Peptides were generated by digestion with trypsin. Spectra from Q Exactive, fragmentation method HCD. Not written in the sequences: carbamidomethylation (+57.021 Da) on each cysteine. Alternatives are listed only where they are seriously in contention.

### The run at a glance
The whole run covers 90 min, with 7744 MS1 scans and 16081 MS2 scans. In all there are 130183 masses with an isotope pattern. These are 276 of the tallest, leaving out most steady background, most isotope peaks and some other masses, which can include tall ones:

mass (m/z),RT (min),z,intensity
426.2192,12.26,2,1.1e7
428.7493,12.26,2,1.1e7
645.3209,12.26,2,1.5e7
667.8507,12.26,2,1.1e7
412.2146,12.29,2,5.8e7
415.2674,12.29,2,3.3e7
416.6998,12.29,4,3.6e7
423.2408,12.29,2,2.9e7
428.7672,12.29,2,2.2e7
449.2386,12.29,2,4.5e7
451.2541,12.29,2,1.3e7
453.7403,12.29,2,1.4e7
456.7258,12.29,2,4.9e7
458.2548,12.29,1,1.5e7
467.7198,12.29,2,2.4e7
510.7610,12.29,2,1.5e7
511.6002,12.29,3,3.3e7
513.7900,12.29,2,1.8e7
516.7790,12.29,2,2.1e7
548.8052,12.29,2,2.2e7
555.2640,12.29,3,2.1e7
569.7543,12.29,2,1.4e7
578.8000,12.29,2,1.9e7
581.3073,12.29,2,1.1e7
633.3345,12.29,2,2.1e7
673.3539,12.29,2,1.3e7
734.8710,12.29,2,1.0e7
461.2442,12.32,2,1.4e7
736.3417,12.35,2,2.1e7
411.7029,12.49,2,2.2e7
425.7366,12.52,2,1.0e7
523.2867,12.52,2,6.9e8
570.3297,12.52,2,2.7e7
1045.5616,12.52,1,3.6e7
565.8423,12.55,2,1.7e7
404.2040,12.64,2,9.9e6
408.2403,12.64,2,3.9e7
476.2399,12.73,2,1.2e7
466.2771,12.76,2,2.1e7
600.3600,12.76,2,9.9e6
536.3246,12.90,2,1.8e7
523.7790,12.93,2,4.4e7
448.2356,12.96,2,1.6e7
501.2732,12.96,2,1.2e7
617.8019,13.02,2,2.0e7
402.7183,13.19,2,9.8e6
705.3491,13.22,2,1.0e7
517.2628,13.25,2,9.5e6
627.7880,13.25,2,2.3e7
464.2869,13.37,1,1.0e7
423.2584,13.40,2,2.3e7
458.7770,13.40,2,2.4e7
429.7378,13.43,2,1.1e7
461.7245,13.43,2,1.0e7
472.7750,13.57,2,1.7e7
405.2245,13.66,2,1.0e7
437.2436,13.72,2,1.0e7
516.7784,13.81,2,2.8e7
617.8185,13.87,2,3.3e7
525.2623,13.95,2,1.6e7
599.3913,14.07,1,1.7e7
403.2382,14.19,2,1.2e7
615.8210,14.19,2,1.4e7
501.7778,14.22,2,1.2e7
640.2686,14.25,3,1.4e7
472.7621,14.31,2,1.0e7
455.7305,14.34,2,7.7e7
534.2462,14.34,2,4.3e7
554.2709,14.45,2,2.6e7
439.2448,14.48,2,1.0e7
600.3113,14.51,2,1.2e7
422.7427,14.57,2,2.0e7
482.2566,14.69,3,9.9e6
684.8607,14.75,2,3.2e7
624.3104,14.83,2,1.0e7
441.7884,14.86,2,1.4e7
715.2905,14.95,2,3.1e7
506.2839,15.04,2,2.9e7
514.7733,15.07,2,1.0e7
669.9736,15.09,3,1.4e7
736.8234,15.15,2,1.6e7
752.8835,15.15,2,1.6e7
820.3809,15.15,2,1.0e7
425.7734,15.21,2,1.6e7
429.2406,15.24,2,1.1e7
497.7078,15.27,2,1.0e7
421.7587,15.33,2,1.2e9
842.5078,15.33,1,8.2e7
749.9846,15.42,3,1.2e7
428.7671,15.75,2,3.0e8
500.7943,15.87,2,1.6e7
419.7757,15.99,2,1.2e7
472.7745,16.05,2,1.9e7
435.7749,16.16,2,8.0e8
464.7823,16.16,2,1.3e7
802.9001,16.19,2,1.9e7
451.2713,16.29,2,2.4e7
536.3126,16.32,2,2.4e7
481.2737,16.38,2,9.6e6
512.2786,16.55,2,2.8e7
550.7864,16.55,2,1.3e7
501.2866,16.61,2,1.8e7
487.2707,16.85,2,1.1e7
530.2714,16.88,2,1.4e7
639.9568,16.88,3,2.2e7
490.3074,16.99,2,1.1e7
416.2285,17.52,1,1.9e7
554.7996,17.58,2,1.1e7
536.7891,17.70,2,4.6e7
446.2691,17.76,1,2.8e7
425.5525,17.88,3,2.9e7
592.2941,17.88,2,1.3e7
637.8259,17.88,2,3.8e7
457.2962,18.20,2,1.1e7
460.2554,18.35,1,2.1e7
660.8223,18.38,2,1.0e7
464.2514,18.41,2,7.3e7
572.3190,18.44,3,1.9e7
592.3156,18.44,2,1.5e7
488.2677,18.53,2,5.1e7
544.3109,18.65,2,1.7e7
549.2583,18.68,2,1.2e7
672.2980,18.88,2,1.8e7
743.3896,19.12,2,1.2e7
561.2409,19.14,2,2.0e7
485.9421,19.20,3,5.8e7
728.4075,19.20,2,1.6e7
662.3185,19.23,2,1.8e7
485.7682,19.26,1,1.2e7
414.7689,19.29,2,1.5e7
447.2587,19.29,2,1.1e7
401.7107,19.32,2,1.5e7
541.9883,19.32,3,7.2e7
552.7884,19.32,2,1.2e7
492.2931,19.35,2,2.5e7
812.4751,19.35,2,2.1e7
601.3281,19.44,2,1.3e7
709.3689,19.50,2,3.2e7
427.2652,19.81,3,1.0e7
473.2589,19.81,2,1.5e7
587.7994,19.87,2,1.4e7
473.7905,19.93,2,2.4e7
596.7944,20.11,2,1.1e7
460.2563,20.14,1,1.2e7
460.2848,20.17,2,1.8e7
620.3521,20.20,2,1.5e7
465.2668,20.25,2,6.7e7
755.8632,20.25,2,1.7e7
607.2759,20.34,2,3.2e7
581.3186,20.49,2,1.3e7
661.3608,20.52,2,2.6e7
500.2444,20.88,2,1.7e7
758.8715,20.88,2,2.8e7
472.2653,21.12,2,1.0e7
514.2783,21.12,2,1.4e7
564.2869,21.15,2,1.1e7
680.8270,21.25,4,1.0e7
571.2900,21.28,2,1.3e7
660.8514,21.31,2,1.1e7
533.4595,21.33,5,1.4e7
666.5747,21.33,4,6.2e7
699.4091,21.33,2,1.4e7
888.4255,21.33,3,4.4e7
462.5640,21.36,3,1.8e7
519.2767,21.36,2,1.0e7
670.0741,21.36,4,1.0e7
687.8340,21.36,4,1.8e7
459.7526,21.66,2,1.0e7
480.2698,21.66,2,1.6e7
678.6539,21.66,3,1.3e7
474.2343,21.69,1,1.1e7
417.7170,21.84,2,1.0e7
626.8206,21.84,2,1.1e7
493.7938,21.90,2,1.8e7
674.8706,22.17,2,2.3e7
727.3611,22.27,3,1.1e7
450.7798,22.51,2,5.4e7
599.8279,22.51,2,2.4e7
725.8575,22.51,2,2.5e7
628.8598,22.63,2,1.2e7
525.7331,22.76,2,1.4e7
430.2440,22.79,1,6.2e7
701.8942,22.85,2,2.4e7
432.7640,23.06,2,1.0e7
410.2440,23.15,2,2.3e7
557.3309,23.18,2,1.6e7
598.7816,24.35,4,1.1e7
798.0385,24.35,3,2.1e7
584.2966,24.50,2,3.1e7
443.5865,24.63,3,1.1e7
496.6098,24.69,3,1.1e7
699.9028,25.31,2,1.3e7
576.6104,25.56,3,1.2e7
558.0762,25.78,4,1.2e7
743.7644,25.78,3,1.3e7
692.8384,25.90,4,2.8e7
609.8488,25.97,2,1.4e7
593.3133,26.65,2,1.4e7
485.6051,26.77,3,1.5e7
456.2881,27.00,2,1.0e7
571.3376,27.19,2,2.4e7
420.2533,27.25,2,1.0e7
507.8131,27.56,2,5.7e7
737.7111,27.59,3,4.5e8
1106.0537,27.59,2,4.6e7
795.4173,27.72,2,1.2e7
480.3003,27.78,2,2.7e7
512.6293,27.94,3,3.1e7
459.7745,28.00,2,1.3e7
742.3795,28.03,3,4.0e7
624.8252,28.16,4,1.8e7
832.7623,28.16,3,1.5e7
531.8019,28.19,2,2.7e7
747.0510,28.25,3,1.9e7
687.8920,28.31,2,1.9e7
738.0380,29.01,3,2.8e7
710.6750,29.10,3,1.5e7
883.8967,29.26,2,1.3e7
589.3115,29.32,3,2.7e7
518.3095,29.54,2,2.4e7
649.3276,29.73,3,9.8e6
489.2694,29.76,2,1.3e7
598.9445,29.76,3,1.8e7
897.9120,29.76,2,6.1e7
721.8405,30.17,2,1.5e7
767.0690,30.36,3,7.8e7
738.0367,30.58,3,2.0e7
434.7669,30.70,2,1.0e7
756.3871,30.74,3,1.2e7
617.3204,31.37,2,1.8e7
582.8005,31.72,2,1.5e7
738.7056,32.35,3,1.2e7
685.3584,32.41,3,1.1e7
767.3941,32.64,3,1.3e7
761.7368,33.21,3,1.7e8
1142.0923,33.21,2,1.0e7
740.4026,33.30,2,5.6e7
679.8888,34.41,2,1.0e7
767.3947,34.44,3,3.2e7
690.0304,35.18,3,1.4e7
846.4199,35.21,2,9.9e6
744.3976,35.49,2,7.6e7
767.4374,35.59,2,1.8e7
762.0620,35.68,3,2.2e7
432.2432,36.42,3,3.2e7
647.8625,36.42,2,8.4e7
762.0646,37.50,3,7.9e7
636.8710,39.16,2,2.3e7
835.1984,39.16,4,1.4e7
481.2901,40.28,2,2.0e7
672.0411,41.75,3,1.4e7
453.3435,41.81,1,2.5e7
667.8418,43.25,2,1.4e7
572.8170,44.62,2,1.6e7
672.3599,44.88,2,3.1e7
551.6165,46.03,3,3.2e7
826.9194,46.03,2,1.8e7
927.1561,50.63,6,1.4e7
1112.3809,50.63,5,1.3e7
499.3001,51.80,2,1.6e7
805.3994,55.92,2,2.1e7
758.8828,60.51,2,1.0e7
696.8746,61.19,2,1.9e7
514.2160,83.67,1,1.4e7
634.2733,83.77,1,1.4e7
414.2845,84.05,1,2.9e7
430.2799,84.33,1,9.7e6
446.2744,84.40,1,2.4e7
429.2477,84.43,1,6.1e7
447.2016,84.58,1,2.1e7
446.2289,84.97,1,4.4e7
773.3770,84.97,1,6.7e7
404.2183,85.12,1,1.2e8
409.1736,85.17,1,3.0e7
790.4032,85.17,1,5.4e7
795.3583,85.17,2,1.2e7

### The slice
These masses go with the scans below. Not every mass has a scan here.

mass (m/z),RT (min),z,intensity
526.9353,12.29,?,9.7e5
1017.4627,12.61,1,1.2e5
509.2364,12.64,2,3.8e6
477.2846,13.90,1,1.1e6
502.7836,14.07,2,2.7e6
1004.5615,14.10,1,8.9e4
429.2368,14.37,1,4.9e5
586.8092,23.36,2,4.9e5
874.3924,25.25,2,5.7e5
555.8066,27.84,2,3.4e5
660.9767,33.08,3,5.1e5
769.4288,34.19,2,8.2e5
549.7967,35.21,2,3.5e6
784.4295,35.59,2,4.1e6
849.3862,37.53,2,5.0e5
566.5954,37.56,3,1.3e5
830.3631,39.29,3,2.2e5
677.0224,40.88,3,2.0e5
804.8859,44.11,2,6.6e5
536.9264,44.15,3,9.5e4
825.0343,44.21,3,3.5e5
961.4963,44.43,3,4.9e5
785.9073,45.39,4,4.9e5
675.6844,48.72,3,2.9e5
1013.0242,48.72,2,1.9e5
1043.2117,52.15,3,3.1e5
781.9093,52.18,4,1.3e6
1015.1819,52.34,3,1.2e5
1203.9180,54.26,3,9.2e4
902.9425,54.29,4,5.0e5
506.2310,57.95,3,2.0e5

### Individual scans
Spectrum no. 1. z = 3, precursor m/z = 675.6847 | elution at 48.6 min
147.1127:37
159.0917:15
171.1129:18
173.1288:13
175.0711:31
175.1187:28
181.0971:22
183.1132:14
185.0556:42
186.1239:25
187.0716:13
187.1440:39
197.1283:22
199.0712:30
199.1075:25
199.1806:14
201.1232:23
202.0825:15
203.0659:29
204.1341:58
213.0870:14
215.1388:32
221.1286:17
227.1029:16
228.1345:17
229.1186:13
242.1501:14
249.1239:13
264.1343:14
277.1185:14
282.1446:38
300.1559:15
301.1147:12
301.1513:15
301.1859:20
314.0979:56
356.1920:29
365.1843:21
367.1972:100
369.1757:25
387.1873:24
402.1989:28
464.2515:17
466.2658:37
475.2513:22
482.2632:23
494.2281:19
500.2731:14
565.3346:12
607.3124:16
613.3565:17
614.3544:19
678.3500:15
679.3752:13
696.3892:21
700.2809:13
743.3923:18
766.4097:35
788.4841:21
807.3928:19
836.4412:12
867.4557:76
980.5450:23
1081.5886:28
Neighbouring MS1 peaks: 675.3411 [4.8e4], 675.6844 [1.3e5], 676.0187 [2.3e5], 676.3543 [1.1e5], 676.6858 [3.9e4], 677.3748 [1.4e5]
Best match: DSEPTTSILTITSNVVYGK [0.99]
Assigned peaks:
147.11: y1
175.07: a2
185.06: b2-H2O
186.12: y2-H2O
203.07: b2
204.13: y2
282.14: internal PTT-H2O
300.16: internal PTT
301.15: internal SNV
314.10: b3-H2O
367.20: y3
387.19: internal PTTS
402.20: internal TSNV
466.27: y4
482.26: y9-NH3(2+)
500.27: internal PTTSI
565.33: y5
613.36: internal PTTSIL
679.38: y6
700.28: b7-H2O
766.41: y7
867.46: y8
980.55: y9
1081.59: y10

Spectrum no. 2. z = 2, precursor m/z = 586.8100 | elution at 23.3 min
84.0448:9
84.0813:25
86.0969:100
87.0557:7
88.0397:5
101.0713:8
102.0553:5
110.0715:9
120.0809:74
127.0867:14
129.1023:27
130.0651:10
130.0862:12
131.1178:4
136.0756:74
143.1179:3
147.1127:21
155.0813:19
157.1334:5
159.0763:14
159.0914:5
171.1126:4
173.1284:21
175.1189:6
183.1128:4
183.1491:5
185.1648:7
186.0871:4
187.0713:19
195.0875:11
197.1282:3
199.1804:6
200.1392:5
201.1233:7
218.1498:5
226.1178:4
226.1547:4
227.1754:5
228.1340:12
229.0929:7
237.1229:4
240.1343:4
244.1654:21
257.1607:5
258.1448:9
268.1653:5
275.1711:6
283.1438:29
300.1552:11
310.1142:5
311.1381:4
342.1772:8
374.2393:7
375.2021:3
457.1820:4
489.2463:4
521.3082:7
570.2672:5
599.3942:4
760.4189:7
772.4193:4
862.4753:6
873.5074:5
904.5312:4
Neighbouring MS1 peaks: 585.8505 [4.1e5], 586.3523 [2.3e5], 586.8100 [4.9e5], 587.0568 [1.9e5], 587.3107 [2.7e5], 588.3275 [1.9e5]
Best match: FYNNIFVQK [0.99]
Assigned peaks:
84.04: immonium Q-NH3
84.08: immonium K-NH3
86.10: immonium L/I
87.06: immonium N
101.07: immonium Q
120.08: immonium F
129.10: y1-H2O
130.09: y1-NH3
136.08: immonium Y
147.11: y1
200.14: internal NI-CO
228.13: internal NI
229.09: internal NN
257.16: y2-H2O
258.14: y2-NH3
275.17: y2
283.14: a2
311.14: b2
342.18: internal NNI
374.24: y3
375.20: internal NIF
489.25: internal NNIF
521.31: y4
862.48: y7

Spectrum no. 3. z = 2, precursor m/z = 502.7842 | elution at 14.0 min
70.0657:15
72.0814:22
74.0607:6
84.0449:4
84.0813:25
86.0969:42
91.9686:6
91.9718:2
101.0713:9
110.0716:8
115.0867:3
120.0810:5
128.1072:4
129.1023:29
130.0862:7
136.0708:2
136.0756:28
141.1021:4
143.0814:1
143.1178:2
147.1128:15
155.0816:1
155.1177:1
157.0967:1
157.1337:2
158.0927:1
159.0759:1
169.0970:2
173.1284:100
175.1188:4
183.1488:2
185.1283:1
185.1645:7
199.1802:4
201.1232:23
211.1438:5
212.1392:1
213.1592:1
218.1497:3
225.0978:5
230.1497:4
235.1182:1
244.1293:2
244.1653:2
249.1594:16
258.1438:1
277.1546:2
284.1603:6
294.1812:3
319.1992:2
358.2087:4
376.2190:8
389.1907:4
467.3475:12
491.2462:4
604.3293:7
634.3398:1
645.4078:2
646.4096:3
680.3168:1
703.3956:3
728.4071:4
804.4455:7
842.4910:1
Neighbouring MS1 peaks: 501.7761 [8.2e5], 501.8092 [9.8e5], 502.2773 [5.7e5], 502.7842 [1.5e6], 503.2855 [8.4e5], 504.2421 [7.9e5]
Best match: TVTVLDGTAK [0.99]
Assigned peaks:
72.08: immonium V
74.06: a1
84.08: immonium K-NH3
86.10: immonium L/I
129.10: y1-H2O
130.09: y1-NH3
147.11: y1
159.08: internal GT
173.13: a2
185.16: internal VL-CO
201.12: b2
213.16: internal VL
218.15: y2
284.16: b3-H2O
319.20: y3
358.21: y4-H2O
376.22: y4
491.25: y5
604.33: y6
703.40: y7
804.45: y8

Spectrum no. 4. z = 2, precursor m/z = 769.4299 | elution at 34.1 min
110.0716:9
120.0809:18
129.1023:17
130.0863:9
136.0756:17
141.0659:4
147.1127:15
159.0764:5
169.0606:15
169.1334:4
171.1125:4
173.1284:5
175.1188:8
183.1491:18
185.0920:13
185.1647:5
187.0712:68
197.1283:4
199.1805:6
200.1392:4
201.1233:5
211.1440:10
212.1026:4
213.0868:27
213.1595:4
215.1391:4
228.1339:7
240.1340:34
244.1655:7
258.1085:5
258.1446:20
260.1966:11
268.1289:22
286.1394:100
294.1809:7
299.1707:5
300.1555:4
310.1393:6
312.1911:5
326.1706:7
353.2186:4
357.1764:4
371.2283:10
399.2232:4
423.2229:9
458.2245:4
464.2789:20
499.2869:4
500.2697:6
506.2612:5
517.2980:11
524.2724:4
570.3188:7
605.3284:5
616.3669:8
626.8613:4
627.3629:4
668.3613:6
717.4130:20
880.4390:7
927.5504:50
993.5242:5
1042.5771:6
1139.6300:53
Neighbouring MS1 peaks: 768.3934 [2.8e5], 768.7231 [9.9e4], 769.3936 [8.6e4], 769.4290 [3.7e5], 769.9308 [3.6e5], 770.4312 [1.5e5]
Best match: EGVLPDPITVQEIK [0.99]
Assigned peaks:
129.10: y1-H2O
130.09: y1-NH3
147.11: y1
159.08: a2
169.06: b2-H2O
173.13: internal TV-CO
183.15: internal LP-CO
185.09: internal PD-CO
185.16: internal VL-CO
187.07: b2
197.13: internal IT-H2O
200.14: internal VQ-CO
201.12: internal TV
211.14: internal LP
213.09: internal PD
213.16: internal VL
215.14: internal IT
228.13: internal VQ
258.11: internal QE
258.14: a3
260.20: y2
268.13: b3-H2O
286.14: b3
294.18: internal PIT-H2O
310.14: internal PDP
312.19: internal PIT
326.17: internal LPD
357.18: internal VQE
371.23: y3-H2O
399.22: b4
423.22: internal LPDP
458.22: internal TVQE
464.28: y8(2+)
499.29: y4-H2O
500.27: y4-NH3
517.30: y4
524.27: internal PDPIT
570.32: y10(2+)
616.37: y5
626.86: y11(2+)
627.36: y11(2+) 13C
668.36: internal PITVQE
717.41: y6
927.55: y8
1042.58: y9
1139.63: y10

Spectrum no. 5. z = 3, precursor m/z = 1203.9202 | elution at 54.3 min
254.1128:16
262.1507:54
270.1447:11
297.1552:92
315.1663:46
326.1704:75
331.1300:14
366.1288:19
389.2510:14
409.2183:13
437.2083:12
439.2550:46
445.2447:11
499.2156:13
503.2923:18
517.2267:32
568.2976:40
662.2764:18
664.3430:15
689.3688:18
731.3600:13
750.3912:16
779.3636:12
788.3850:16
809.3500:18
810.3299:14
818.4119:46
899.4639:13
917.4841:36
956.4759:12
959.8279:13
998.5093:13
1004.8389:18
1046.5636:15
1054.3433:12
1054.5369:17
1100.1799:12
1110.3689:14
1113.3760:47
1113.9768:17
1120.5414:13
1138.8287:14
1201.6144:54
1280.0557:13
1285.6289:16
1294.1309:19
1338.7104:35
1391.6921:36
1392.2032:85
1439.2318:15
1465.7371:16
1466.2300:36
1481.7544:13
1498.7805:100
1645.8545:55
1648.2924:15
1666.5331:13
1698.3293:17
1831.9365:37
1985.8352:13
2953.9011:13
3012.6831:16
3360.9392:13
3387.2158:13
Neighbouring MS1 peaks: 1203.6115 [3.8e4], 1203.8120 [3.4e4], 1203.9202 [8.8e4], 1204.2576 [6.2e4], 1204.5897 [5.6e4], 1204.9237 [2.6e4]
Best match: NTVSDYFPVELEYGYSVFPTVFHVEWNNKK as its M+1 isotope [0.90]
Assigned peaks:
297.16: b3-H2O
315.17: b3
326.17: internal PVE
366.13: internal SDY
389.25: y3
439.26: internal PVEL
445.24: internal VFPT
499.22: b5-H2O
503.29: y4
517.23: b5
568.30: internal PVELE
662.28: b6-H2O
689.37: y5
731.36: internal PVELEY
809.35: b7-H2O
810.33: b7-NH3
818.41: y6
899.46: y7-H2O
917.48: y7
1054.54: y8
1201.61: y9
1391.69: y23(2+)
1392.20: y23(2+) 13C
1481.75: y12-NH3
1498.78: y12
1645.85: y13
1831.94: y15

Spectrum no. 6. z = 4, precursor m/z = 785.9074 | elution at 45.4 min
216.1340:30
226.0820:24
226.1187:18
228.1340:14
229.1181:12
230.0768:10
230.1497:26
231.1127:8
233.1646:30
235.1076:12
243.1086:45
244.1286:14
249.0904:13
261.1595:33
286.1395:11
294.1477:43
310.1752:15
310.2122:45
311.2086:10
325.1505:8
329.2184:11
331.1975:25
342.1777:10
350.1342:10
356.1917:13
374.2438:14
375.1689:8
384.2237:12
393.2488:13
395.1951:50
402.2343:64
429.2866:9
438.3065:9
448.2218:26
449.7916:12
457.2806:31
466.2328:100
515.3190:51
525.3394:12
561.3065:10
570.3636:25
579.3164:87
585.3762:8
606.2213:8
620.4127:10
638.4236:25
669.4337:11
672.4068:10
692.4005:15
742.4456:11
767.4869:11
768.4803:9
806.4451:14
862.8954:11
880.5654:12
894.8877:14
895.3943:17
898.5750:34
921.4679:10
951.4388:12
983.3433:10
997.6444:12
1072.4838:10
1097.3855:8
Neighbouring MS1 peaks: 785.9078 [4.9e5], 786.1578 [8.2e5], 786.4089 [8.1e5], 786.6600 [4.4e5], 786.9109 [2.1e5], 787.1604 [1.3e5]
Best match: LSKPVIFLVNQLDSDKCDFDNLIATM(ox)K [0.99]
Assigned peaks:
216.13: internal SK
228.13: internal NL
229.12: internal LD
230.08: internal DN
230.15: y2-CH4SO
233.16: internal IF-CO
243.11: internal NQ
244.13: internal DK
249.09: internal TM(ox)
261.16: internal IF
294.15: y2
310.21: internal PVI
311.21: b3-H2O
329.22: b3
331.20: y3-CH4SO
342.18: internal VNQ
356.19: internal NQL
374.24: internal IFL
393.25: b7(2+)
395.20: y3
402.23: y4-CH4SO
438.31: internal KPVI
448.22: y4-H2O
449.79: b8(2+)
457.28: internal PVIF
466.23: y4
515.32: y5-CH4SO
525.34: b5
561.31: y5-H2O
570.36: internal PVIFL
579.32: y5
620.41: b6-H2O
638.42: b6
669.43: internal PVIFLV
692.40: y6
742.45: y7-CH4SO
767.49: b7-H2O
806.45: y7
862.90: y15-CH4SO(2+)
880.57: b8-H2O
894.89: y15(2+)
895.39: y15(2+) 13C
898.58: b8
921.47: y8
951.44: y16(2+)
997.64: b9
1072.48: y18(2+)

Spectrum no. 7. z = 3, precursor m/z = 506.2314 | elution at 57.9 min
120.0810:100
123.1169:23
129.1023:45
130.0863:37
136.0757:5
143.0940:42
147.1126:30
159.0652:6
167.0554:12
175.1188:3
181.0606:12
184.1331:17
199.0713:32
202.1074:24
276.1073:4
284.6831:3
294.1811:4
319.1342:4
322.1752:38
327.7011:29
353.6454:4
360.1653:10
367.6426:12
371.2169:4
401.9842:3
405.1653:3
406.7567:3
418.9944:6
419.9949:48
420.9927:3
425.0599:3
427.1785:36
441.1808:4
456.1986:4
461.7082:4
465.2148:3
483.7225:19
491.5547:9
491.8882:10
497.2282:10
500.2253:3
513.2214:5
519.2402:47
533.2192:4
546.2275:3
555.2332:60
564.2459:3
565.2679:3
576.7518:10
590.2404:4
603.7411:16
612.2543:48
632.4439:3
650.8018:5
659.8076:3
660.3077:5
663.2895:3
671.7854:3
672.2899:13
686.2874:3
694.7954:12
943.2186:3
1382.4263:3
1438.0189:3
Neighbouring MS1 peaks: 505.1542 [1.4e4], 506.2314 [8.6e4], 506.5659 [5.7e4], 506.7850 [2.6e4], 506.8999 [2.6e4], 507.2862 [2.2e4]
Best match: not identified

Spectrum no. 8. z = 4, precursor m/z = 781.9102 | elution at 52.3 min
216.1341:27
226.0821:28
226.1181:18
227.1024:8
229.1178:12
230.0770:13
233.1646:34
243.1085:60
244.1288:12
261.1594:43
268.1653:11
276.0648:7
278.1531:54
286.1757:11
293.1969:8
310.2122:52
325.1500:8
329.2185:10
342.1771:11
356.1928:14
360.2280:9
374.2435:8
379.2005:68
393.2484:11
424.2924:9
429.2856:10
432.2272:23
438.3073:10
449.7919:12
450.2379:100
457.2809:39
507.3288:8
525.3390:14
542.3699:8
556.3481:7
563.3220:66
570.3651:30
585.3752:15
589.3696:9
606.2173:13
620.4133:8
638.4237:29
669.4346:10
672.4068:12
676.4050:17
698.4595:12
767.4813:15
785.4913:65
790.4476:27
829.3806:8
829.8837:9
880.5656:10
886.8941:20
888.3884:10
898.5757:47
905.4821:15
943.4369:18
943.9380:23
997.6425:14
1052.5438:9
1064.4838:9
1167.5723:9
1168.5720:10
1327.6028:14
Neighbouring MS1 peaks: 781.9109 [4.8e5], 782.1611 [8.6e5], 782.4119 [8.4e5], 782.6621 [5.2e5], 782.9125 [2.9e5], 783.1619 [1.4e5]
Relative to scan 6, the neutral mass is about 15.99 Da lighter. Recurring here: scan 6's b3, b5, b6, b7(2+), b8, b8(2+) and b9. Moved by the same mass: scan 6's y2 to 278.15, y3 to 379.20, y4 to 450.24, y5 to 563.32, y6 to 676.41.
Best match: LSKPVIFLVNQLDSDKCDFDNLIATMK [0.99]
Assigned peaks:
216.13: internal SK
229.12: internal LD
230.08: internal DN
233.16: internal IF-CO
243.11: internal NQ
244.13: internal DK
261.16: internal IF
268.17: internal IAT-H2O
276.06: internal CD
278.15: y2
286.18: internal IAT
310.21: internal PVI
329.22: b3
342.18: internal VNQ
356.19: internal NQL
360.23: internal VIF
374.24: internal IFL
379.20: y3
393.25: b7(2+)
432.23: y4-H2O
438.31: internal KPVI
449.79: b8(2+)
450.24: y4
457.28: internal PVIF
507.33: b5-H2O
525.34: b5
556.35: b10(2+)
563.32: y5
570.37: internal PVIFL
620.41: b6-H2O
638.42: b6
669.43: internal PVIFLV
676.41: y6
767.48: b7-H2O
785.49: b7
790.45: y7
829.38: y14(2+)
829.88: y14(2+) 13C
880.57: b8-H2O
886.89: y15(2+)
898.58: b8
905.48: y8
943.44: y16(2+)
943.94: y16(2+) 13C
997.64: b9
1052.54: y9
1064.48: y18(2+)
1167.57: y10
1168.57: y10 13C
1327.60: y11

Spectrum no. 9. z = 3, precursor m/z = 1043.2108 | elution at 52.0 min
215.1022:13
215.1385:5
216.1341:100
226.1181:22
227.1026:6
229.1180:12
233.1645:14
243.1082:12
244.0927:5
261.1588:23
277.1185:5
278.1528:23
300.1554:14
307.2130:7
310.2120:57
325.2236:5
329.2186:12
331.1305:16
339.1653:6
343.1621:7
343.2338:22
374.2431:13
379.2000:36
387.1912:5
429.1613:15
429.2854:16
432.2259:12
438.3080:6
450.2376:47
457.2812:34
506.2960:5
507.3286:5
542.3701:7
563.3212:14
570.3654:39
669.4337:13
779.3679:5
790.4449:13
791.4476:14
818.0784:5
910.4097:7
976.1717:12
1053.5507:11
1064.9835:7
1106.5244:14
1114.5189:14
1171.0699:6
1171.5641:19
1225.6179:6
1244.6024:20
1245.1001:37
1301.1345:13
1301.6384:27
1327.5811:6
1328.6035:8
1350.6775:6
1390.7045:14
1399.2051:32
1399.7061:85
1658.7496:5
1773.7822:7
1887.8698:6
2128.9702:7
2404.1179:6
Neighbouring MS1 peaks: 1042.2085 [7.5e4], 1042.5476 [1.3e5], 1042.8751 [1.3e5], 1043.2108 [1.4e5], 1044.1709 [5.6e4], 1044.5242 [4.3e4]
Best match: LSKPVIFLVN(deam)QLDSDKCDFDNLIATMK as its M+2 isotope [0.50]; LSKPVIFLVNQLDSDKCDFDN(deam)LIATMK as its M+2 isotope [0.25]; LSKPVIFLVNQ(deam)LDSDKCDFDNLIATMK as its M+2 isotope [0.15]
Assigned peaks (first sequence):
278.15: y2
310.21: internal PVI
325.22: internal KPV
329.22: b3
343.16: internal VN(deam)Q
374.24: internal IFL
379.20: y3
432.23: y4-H2O
438.31: internal KPVI
450.24: y4
457.28: internal PVIF
507.33: b5-H2O
563.32: y5
570.37: internal PVIFL
669.43: internal PVIFLV
790.44: y7
791.45: y7 13C
1064.98: y18(2+)
1114.52: y19(2+)
1171.07: y20(2+)
1171.56: y20(2+) 13C
1225.62: b21(2+)
1244.60: y21(2+)
1245.10: y21(2+) 13C
1301.13: y22(2+)
1301.64: y22(2+) 13C
1327.58: y11
1350.68: y23(2+)
1390.70: y24-NH3(2+)
1399.21: y24(2+)
1399.71: y24(2+) 13C
2128.97: y18

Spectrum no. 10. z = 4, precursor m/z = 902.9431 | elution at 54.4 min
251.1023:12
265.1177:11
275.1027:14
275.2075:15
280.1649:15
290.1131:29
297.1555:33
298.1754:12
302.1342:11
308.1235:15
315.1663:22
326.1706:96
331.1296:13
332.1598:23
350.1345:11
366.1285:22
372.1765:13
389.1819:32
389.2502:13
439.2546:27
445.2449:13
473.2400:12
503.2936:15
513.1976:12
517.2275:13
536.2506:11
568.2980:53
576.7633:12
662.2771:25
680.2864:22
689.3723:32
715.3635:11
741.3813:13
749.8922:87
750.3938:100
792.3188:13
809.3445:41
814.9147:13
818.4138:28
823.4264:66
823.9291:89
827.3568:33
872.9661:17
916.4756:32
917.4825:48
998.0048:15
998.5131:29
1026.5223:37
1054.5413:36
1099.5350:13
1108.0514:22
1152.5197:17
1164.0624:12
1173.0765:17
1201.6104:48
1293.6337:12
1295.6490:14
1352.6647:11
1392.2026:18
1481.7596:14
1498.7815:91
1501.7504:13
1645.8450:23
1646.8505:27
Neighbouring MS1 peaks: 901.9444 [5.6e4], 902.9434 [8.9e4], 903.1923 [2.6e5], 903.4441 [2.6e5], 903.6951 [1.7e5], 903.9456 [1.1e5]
Best match: NTVSDYFPVELEYGYSVFPTVFHVEWNNKK [0.99]
Assigned peaks:
251.10: internal YS
275.21: y2
280.16: internal PTV-H2O
290.11: internal GYS-H2O
297.16: b3-H2O
298.18: internal PTV
302.13: internal VSD
308.12: internal GYS
315.17: b3
326.17: internal PVE
350.13: internal EYG
366.13: internal SDY
372.18: internal ELE
389.25: y3
439.25: internal PVEL
445.24: internal VFPT
473.24: internal FPVE
503.29: y4
513.20: internal SDYF
517.23: b5
568.30: internal PVELE
662.28: b6-H2O
680.29: b6
689.37: y5
741.38: y12-NH3(2+)
749.89: y12(2+)
750.39: y12(2+) 13C
809.34: b7-H2O
814.91: y13-NH3(2+)
818.41: y6
823.43: y13(2+)
823.93: y13(2+) 13C
827.36: b7
872.97: y14(2+)
916.48: y15(2+)
917.48: y7
998.00: y16(2+)
998.51: y16(2+) 13C
1026.52: y17(2+)
1054.54: y8
1099.54: y18-NH3(2+)
1108.05: y18(2+)
1152.52: b10
1164.06: y19-NH3(2+)
1201.61: y9
1293.63: y21(2+)
1481.76: y12-NH3
1498.78: y12
1645.85: y13
1646.85: y13 13C

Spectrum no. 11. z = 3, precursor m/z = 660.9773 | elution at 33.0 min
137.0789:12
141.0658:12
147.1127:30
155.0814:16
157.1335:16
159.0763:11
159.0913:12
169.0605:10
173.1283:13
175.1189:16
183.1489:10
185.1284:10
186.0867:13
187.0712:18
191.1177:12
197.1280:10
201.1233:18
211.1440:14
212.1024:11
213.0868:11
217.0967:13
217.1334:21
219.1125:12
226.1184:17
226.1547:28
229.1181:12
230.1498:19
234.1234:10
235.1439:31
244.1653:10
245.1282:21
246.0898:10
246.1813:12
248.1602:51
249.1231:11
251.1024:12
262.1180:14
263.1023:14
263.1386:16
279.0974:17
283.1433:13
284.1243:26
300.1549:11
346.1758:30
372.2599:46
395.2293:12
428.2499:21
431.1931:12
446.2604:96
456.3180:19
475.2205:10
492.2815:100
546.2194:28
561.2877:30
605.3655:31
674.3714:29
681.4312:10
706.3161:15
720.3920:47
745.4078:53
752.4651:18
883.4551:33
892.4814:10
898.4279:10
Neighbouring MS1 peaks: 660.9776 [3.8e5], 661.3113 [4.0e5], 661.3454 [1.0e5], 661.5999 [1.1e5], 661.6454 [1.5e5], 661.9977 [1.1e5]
Best match: ANNKYDMNFYDLPFTK [0.99]
Assigned peaks:
147.11: y1
169.06: b2-NH3
186.09: b2
230.15: y2-H2O
248.16: y2
346.18: internal PFT
395.23: y3
492.28: y4
605.37: y5
706.32: b6
720.39: y6
883.46: y7
898.43: y14(2+)

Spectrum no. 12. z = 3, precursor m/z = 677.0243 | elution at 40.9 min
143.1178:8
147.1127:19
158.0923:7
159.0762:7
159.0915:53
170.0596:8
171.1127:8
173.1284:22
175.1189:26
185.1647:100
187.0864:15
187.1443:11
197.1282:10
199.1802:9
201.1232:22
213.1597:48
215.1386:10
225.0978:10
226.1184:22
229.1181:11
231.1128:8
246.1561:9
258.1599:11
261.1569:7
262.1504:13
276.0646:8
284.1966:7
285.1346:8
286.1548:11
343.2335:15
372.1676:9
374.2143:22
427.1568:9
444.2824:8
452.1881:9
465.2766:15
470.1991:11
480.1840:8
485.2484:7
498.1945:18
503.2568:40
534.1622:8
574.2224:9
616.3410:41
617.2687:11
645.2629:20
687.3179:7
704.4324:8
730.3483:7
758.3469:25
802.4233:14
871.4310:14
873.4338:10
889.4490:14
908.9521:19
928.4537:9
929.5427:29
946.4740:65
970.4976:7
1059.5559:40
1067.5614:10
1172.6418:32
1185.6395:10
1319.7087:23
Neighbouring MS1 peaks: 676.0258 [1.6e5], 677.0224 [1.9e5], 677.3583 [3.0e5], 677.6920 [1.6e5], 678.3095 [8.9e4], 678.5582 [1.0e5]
Best match: VLASDSHFLLGSWLEQAR [0.99]
Assigned peaks:
143.12: internal LG-CO
158.09: y1-NH3
159.08: internal AS
159.09: immonium W
171.11: internal LG
175.12: y1
185.16: a2
213.16: b2
225.10: internal SH
246.16: y2
284.20: b3
285.13: internal HF
372.17: internal SHF
374.21: y3
427.16: internal SDSH
485.25: y4-H2O
503.26: y4
616.34: y5
802.42: y6
873.43: y15(2+)
889.45: y7
908.95: y16(2+)
946.47: y8
970.50: b9
1059.56: y9
1172.64: y10
1319.71: y11

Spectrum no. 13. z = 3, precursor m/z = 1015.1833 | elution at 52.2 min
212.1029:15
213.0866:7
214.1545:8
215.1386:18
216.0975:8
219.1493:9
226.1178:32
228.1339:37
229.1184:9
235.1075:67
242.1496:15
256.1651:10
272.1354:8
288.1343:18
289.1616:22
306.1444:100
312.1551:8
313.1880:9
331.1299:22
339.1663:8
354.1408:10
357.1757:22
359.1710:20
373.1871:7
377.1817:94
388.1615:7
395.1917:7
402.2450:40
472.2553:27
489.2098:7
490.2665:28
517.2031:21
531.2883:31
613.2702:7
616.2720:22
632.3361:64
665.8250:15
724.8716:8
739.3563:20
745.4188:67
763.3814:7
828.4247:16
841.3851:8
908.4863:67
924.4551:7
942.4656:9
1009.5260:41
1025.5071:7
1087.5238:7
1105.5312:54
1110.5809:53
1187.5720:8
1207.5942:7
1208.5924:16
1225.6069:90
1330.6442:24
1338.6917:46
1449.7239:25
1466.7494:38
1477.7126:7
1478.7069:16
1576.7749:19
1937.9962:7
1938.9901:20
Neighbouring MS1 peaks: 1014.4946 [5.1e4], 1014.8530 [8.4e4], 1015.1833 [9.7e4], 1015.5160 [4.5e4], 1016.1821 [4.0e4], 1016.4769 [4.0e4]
Best match: SFAALVESHYPQFVQLDTTYLTELNR as its M+1 isotope [0.99]
Assigned peaks:
214.15: internal QL-CO
215.14: internal LT
226.12: internal PQ
228.13: internal VQ
229.12: internal VE
235.11: b2
242.15: internal QL
256.17: internal AAL
272.14: y2-NH3
288.13: b3-H2O
289.16: y2
306.14: b3
354.14: internal ESH
357.18: internal QLD
359.17: b4-H2O
373.19: internal PQF
377.18: b4
388.16: internal SHY
402.25: y3
472.26: b5-H2O
490.27: b5
517.20: internal ESHY
531.29: y4
632.34: y5
665.83: b12(2+)
724.87: y12-H2O(2+)
739.36: b13(2+)
745.42: y6
908.49: y7
924.46: b9-H2O
942.47: b9
1009.53: y8
1087.52: b10-H2O
1105.53: b10
1110.58: y9
1207.59: y10-H2O
1208.59: y10-H2O 13C
1225.61: y10
1330.64: b12
1338.69: y11
1449.72: y12-NH3
1466.75: y12
1477.71: b13
1478.71: b13 13C
1576.77: b14
1938.00: y16
1938.99: y16 13C

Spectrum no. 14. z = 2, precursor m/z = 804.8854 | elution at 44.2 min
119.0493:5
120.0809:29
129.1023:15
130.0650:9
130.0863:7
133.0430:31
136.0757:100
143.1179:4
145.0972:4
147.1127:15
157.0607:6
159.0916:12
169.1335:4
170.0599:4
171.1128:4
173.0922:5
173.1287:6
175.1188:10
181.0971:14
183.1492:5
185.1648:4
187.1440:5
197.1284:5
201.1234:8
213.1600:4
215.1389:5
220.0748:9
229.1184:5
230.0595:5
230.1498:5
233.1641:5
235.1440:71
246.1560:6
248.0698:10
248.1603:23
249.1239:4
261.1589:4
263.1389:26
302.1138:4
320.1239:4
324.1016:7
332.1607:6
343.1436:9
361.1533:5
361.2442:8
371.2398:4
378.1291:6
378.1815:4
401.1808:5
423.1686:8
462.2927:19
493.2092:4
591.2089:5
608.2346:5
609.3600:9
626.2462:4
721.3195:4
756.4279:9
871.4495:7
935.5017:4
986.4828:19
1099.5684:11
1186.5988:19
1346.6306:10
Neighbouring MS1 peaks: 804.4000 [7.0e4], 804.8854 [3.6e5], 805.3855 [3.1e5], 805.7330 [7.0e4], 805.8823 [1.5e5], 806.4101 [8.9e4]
Best match: VYCSLDDFFTITK [0.99]
Assigned peaks:
120.08: immonium F
129.10: y1-H2O
130.09: y1-NH3
133.04: immonium C(cam)
136.08: immonium Y
147.11: y1
173.13: internal SL-CO
187.14: internal TI-CO
197.13: internal TI-H2O
201.12: internal SL
215.14: internal TI
220.07: internal CS-CO
229.12: internal LD
230.06: internal CS-H2O
230.15: y2-H2O
235.14: a2
248.07: internal CS
248.16: y2
249.12: internal FT
263.14: b2
324.10: internal YC
343.14: internal CSL-H2O
361.15: internal CSL
361.24: y3
378.13: internal DDF
423.17: b3
462.29: y4
609.36: y5
756.43: y6
871.45: y7
986.48: y8
1099.57: y9
1186.60: y10
1346.63: y11

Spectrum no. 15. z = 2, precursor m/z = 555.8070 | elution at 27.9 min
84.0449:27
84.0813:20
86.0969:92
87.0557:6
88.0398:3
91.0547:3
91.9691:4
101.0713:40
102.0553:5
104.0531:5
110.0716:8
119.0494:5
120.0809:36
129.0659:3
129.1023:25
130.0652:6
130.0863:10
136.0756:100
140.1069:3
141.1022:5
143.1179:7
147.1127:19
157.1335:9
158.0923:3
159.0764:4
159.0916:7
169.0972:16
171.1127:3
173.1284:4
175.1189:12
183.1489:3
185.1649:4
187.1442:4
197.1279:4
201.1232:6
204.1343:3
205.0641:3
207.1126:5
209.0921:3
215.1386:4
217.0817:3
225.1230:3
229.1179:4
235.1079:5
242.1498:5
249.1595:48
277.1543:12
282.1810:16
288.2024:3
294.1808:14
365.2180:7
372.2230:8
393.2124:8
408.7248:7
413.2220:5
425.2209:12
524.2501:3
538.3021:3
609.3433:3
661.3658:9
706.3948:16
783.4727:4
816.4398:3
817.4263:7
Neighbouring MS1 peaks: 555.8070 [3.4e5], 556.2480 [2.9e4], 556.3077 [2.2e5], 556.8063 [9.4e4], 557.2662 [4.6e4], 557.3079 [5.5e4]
Best match: YLQPAIMFK [0.95]
Assigned peaks:
84.04: immonium Q-NH3
84.08: immonium K-NH3
86.10: immonium L/I
101.07: immonium Q
104.05: immonium M
120.08: immonium F
129.10: y1-H2O
130.09: y1-NH3
136.08: immonium Y
141.10: internal PA-CO
147.11: y1
169.10: internal PA
242.15: internal LQ
249.16: a2
277.15: b2
282.18: internal PAI
294.18: y2
413.22: internal PAIM
425.22: y3
538.30: y4
609.34: y5
706.39: y6
817.43: b7

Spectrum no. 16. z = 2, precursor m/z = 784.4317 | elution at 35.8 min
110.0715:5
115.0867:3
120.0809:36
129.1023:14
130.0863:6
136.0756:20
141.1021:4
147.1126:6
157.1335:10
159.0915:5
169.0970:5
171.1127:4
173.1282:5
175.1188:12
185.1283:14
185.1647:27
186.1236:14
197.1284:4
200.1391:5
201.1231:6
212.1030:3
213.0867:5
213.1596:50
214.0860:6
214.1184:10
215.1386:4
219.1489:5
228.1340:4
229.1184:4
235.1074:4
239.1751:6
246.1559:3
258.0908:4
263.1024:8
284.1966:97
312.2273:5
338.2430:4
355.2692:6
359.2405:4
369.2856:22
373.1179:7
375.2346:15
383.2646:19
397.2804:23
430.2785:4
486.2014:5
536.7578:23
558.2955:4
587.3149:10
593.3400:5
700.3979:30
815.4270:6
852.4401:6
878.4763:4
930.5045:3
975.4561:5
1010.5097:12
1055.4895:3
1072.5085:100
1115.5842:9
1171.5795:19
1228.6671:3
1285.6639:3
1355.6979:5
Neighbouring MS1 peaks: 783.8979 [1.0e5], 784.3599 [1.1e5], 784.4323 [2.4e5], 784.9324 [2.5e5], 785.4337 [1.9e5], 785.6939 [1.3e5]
Best match: no peptide assigned
Part of the spectrum fits: FDFM(ox)GTCVYALAR (2+, m/z 783.86): y1 175.12, y2 246.16, b2 263.10, y3 359.24, y4 430.28, y5 593.34, y7 852.44, y9 1010.51

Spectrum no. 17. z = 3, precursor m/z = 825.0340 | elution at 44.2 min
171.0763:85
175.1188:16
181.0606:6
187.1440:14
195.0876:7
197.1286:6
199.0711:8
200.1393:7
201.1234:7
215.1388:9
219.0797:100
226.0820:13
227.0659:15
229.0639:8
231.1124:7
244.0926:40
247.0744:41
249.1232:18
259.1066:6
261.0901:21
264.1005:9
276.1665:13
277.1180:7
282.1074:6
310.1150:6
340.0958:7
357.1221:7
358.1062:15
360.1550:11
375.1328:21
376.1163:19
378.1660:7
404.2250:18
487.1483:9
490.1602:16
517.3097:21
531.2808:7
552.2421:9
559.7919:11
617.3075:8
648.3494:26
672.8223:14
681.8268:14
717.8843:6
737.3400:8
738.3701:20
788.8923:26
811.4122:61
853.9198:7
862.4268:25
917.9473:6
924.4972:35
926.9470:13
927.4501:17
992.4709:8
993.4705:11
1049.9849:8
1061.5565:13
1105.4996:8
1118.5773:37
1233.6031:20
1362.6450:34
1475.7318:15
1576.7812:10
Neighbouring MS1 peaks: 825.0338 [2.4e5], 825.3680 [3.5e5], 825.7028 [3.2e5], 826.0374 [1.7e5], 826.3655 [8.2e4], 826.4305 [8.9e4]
Best match: DMQDMEFTIEDGHLYMLQTR [0.99]
Assigned peaks:
175.12: y1
187.14: internal TI-CO
195.09: internal GH
197.13: internal TI-H2O
215.14: internal TI
219.08: a2
229.06: b2-H2O
231.11: internal FT-H2O
244.09: internal QD
247.07: b2
249.12: internal FT
259.11: internal EF-H2O
261.09: internal ME
276.17: y2
277.12: internal EF
310.12: internal DGH
357.12: b3-H2O
358.11: b3-NH3
360.16: internal EFT-H2O
375.13: b3
376.12: internal DME
378.17: internal EFT
404.23: y3
490.16: b4
517.31: y4
531.28: y8(2+)
559.79: y9(2+)
617.31: y10(2+)
648.35: y5
672.82: y11-H2O(2+)
681.83: y11(2+)
738.37: y12(2+)
788.89: y13(2+)
811.41: y6
853.92: y14-NH3(2+)
862.43: y14(2+)
917.95: y15-H2O(2+)
924.50: y7
926.95: y15(2+)
927.45: y15(2+) 13C
992.47: y16(2+)
1049.98: y17(2+)
1061.56: y8
1105.50: y18-NH3(2+)
1118.58: y9
1233.60: y10
1362.65: y11
1475.73: y12
1576.78: y13

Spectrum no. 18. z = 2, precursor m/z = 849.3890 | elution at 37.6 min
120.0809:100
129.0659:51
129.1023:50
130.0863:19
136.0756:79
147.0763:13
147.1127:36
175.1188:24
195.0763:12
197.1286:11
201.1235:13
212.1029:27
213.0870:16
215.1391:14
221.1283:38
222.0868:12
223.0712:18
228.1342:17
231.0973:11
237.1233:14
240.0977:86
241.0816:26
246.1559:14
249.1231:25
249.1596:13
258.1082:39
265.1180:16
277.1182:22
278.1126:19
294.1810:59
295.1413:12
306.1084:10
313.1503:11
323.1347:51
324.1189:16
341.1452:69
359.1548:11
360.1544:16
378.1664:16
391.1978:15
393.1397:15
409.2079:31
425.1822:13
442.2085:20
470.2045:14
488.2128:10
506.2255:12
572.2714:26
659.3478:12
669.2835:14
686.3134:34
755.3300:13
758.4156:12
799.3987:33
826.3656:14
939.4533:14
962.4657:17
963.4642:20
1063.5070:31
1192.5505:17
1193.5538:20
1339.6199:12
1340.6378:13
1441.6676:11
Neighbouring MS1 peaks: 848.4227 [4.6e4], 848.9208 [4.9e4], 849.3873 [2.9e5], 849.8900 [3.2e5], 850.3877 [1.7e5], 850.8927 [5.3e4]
Best match: EQTFETYLNYDFK [0.99]
Assigned peaks:
120.08: immonium F
129.10: y1-H2O
130.09: y1-NH3
136.08: immonium Y
147.11: y1
213.09: internal ET-H2O
221.13: internal TF-CO
228.13: internal LN
231.10: internal ET
237.12: internal TY-CO
240.10: b2-H2O
241.08: b2-NH3
249.12: internal TF
258.11: b2
265.12: internal TY
277.12: internal FE
278.11: internal NY
294.18: y2
341.15: b3-H2O
359.15: b3
360.15: internal TFE-H2O
378.17: internal TFE
391.20: y3-H2O
393.14: internal NYD
409.21: y3
488.21: b4-H2O
506.23: b4
572.27: y4
669.28: y5-NH3
686.31: y5
799.40: y6
962.47: y7
963.46: y7 13C
1063.51: y8
1192.55: y9
1193.55: y9 13C
1339.62: y10

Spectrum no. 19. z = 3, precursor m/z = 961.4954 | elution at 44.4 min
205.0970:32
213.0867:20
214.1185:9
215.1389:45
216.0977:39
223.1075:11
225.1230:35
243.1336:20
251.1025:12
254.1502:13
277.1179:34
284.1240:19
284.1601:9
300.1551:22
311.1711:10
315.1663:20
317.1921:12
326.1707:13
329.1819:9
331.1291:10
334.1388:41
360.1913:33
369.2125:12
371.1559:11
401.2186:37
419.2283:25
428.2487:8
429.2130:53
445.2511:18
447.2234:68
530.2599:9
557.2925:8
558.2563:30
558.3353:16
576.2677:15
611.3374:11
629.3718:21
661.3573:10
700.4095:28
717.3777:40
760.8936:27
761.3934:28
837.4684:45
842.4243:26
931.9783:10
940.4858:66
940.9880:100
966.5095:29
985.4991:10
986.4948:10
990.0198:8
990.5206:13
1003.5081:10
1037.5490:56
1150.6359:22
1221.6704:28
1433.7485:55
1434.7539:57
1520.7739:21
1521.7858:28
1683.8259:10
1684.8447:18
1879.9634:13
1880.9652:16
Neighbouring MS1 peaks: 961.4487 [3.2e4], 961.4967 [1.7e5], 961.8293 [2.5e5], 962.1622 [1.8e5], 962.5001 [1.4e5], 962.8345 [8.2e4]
Best match: ELGFEITNVPVYSPDAIAEHAAIQAAR [0.99]
Assigned peaks:
205.10: internal GF
213.09: internal PD
214.12: internal NV
215.14: a2
216.10: internal TN
223.11: internal YS-CO
225.12: b2-H2O
243.13: b2
251.10: internal YS
277.12: internal FE
284.12: internal PDA
300.16: b3
311.17: internal NVP
315.17: internal TNV
317.19: y3
329.18: internal ITN
334.14: internal GFE
360.19: internal PVY
371.16: internal SPDA
419.23: a4
428.25: internal ITNV
429.21: b4-H2O
445.25: y4
447.22: b4
558.26: b5-H2O
558.34: y5
576.27: b5
611.34: y12(2+)
629.37: y6
700.41: y7
717.38: y14(2+)
760.89: y15(2+)
761.39: y15(2+) 13C
837.47: y8
842.42: y16(2+)
931.98: y18-NH3(2+)
940.49: y18(2+)
940.99: y18(2+) 13C
966.51: y9
985.50: b9-H2O
986.49: b9-H2O 13C
990.02: y19(2+)
990.52: y19(2+) 13C
1003.51: b9
1037.55: y10
1150.64: y11
1221.67: y12
1433.75: y14
1434.75: y14 13C
1520.77: y15
1521.79: y15 13C
1879.96: y18
1880.97: y18 13C

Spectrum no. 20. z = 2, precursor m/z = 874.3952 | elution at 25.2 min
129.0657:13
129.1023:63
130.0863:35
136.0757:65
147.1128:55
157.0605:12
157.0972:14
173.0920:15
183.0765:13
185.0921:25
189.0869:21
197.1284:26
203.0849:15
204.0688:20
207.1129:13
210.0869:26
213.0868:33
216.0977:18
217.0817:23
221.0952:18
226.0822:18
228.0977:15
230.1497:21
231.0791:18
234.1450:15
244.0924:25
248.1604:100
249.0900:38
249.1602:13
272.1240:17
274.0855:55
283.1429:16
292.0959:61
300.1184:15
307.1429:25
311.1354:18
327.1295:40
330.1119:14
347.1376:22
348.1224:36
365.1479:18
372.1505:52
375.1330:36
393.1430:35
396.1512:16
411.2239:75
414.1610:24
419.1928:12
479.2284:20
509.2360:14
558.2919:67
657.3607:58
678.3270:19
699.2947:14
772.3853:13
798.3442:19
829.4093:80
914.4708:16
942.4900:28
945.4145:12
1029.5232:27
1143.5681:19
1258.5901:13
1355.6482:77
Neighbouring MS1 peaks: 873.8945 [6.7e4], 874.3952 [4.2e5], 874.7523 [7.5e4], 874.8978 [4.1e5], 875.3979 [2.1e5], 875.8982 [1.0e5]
Best match: NEQIETSFGFDTACK as its M+1 isotope [0.85]
Assigned peaks:
129.10: y1-H2O
130.09: y1-NH3
147.11: y1
216.10: a2
226.08: b2-H2O
244.09: b2
307.14: y2
372.15: b3
479.23: y4
798.34: y7
945.41: y8

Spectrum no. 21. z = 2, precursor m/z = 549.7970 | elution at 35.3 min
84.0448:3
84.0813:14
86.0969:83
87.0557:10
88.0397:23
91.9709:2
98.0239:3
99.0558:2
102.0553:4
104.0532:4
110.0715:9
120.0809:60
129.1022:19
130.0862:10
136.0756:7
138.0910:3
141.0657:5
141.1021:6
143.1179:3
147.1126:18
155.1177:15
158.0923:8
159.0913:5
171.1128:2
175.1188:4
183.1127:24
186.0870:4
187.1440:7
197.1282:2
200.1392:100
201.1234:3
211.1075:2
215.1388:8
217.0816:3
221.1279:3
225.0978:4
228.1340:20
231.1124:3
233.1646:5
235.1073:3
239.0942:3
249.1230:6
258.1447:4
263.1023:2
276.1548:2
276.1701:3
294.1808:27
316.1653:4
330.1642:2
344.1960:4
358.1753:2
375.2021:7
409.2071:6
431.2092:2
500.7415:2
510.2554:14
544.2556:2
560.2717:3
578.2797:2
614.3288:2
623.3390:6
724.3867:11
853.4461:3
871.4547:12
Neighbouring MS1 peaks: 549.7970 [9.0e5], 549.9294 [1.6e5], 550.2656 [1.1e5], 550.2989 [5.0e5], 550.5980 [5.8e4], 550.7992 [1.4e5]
Best match: NLFTITDFK [0.99]
Assigned peaks:
84.08: immonium K-NH3
86.10: immonium L/I
87.06: a1
88.04: immonium D
120.08: immonium F
129.10: y1-H2O
130.09: y1-NH3
147.11: y1
187.14: internal TI-CO
197.13: internal TI-H2O
200.14: a2
211.11: b2-NH3
215.14: internal TI
217.08: internal TD
221.13: internal FT-CO
228.13: b2
231.11: internal FT-H2O
235.11: internal DF-CO
249.12: internal FT
263.10: internal DF
276.17: y2-H2O
294.18: y2
330.16: internal ITD
358.18: b3-NH3
375.20: b3
409.21: y3
510.26: y4
623.34: y5
724.39: y6
853.45: y7-H2O
871.45: y7

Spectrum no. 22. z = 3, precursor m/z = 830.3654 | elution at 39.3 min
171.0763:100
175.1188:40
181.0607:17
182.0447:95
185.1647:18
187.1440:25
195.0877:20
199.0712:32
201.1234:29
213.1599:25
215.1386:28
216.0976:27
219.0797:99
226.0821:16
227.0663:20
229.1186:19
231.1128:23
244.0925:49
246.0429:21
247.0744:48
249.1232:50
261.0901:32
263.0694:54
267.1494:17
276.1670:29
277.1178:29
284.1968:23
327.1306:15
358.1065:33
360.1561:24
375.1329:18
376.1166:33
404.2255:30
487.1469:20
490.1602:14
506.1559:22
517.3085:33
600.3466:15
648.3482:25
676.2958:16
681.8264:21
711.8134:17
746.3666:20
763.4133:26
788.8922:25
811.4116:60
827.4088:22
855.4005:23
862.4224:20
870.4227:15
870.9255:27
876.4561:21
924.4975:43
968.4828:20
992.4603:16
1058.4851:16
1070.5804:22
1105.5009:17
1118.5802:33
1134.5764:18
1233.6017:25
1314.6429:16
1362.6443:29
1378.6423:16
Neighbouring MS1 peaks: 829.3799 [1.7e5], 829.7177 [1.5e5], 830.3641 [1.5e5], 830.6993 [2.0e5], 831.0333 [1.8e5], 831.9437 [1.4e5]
Against scan 17, this peptide measures about 15.99 Da heavier. The peaks in common include that scan's y7, y9, y10, y11, y11(2+), y13(2+), y14(2+) and y16(2+). Shifted by that mass: that scan's b2 to 263.07, b4 to 506.16.
Best match: DM(ox)QDMEFTIEDGHLYMLQTR [0.65]; DMQDM(ox)EFTIEDGHLYMLQTR [0.30]
The doubt is over which residue is modified.
Assigned peaks (first sequence):
175.12: y1
199.07: b2-CH4SO
263.07: b2
276.17: y2
327.13: b3-CH4SO
358.11: internal DME-H2O
375.13: internal QDM
376.12: internal DME
404.23: y3
506.16: b4
517.31: y4
648.35: y5
681.83: y11(2+)
788.89: y13(2+)
811.41: y6
862.42: y14(2+)
924.50: y7
992.46: y16(2+)
1105.50: y18-NH3(2+)
1118.58: y9
1233.60: y10
1362.64: y11

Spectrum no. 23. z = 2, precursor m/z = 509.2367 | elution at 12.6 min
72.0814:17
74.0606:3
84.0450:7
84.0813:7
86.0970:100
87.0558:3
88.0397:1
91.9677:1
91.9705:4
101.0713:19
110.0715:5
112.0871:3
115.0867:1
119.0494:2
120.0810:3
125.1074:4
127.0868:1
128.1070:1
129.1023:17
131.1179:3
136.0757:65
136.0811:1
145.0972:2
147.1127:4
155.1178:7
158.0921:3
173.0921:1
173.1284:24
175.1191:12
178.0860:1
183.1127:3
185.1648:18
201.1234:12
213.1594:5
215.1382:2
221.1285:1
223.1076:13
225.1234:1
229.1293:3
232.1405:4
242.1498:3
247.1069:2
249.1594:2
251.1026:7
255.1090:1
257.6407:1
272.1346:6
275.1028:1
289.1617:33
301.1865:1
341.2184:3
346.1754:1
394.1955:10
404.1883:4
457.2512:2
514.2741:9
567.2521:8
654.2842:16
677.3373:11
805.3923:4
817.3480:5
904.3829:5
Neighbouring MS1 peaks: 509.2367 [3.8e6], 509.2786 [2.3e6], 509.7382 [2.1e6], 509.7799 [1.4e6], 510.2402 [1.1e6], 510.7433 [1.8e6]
Best match: LSYSYDNR [0.99]
Assigned peaks:
86.10: immonium L/I
87.06: immonium N
88.04: immonium D
112.09: immonium R-NH3
136.08: immonium Y
158.09: y1-NH3
173.13: a2
175.12: y1
183.11: b2-H2O
201.12: b2
223.11: internal SY-CO
251.10: internal SY
272.13: y2-NH3
289.16: y2
346.18: b3-H2O
404.19: y3
567.25: y4
654.28: y5
817.35: y6
904.38: y7

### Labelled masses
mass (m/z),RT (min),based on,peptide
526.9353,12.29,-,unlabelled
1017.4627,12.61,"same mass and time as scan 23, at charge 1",LSYSYDNR
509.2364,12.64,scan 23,LSYSYDNR
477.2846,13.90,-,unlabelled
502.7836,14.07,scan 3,TVTVLDGTAK
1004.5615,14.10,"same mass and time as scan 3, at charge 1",TVTVLDGTAK
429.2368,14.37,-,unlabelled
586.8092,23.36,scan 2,FYNNIFVQK
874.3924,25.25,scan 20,NEQIETSFGFDTACK as its M+1 isotope
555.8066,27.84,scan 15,YLQPAIMFK
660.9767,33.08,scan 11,ANNKYDMNFYDLPFTK
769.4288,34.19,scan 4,EGVLPDPITVQEIK
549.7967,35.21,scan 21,NLFTITDFK
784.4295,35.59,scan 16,unlabelled
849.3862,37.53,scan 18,EQTFETYLNYDFK
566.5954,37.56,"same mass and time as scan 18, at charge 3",EQTFETYLNYDFK
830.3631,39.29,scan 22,DM(ox)QDMEFTIEDGHLYMLQTR (site uncertain)
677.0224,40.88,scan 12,VLASDSHFLLGSWLEQAR
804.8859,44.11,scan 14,VYCSLDDFFTITK
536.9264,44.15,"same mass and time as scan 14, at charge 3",VYCSLDDFFTITK
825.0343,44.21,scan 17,DMQDMEFTIEDGHLYMLQTR
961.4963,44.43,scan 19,ELGFEITNVPVYSPDAIAEHAAIQAAR
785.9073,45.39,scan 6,LSKPVIFLVNQLDSDKCDFDNLIATM(ox)K
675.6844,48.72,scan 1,DSEPTTSILTITSNVVYGK
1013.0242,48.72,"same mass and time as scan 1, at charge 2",DSEPTTSILTITSNVVYGK
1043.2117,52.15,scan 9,LSKPVIFLVN(deam)QLDSDKCDFDNLIATMK as its M+2 isotope (uncertain)
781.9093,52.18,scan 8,LSKPVIFLVNQLDSDKCDFDNLIATMK
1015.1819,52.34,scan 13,SFAALVESHYPQFVQLDTTYLTELNR as its M+1 isotope
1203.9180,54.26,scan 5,NTVSDYFPVELEYGYSVFPTVFHVEWNNKK as its M+1 isotope
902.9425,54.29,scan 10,NTVSDYFPVELEYGYSVFPTVFHVEWNNKK
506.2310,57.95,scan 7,unlabelled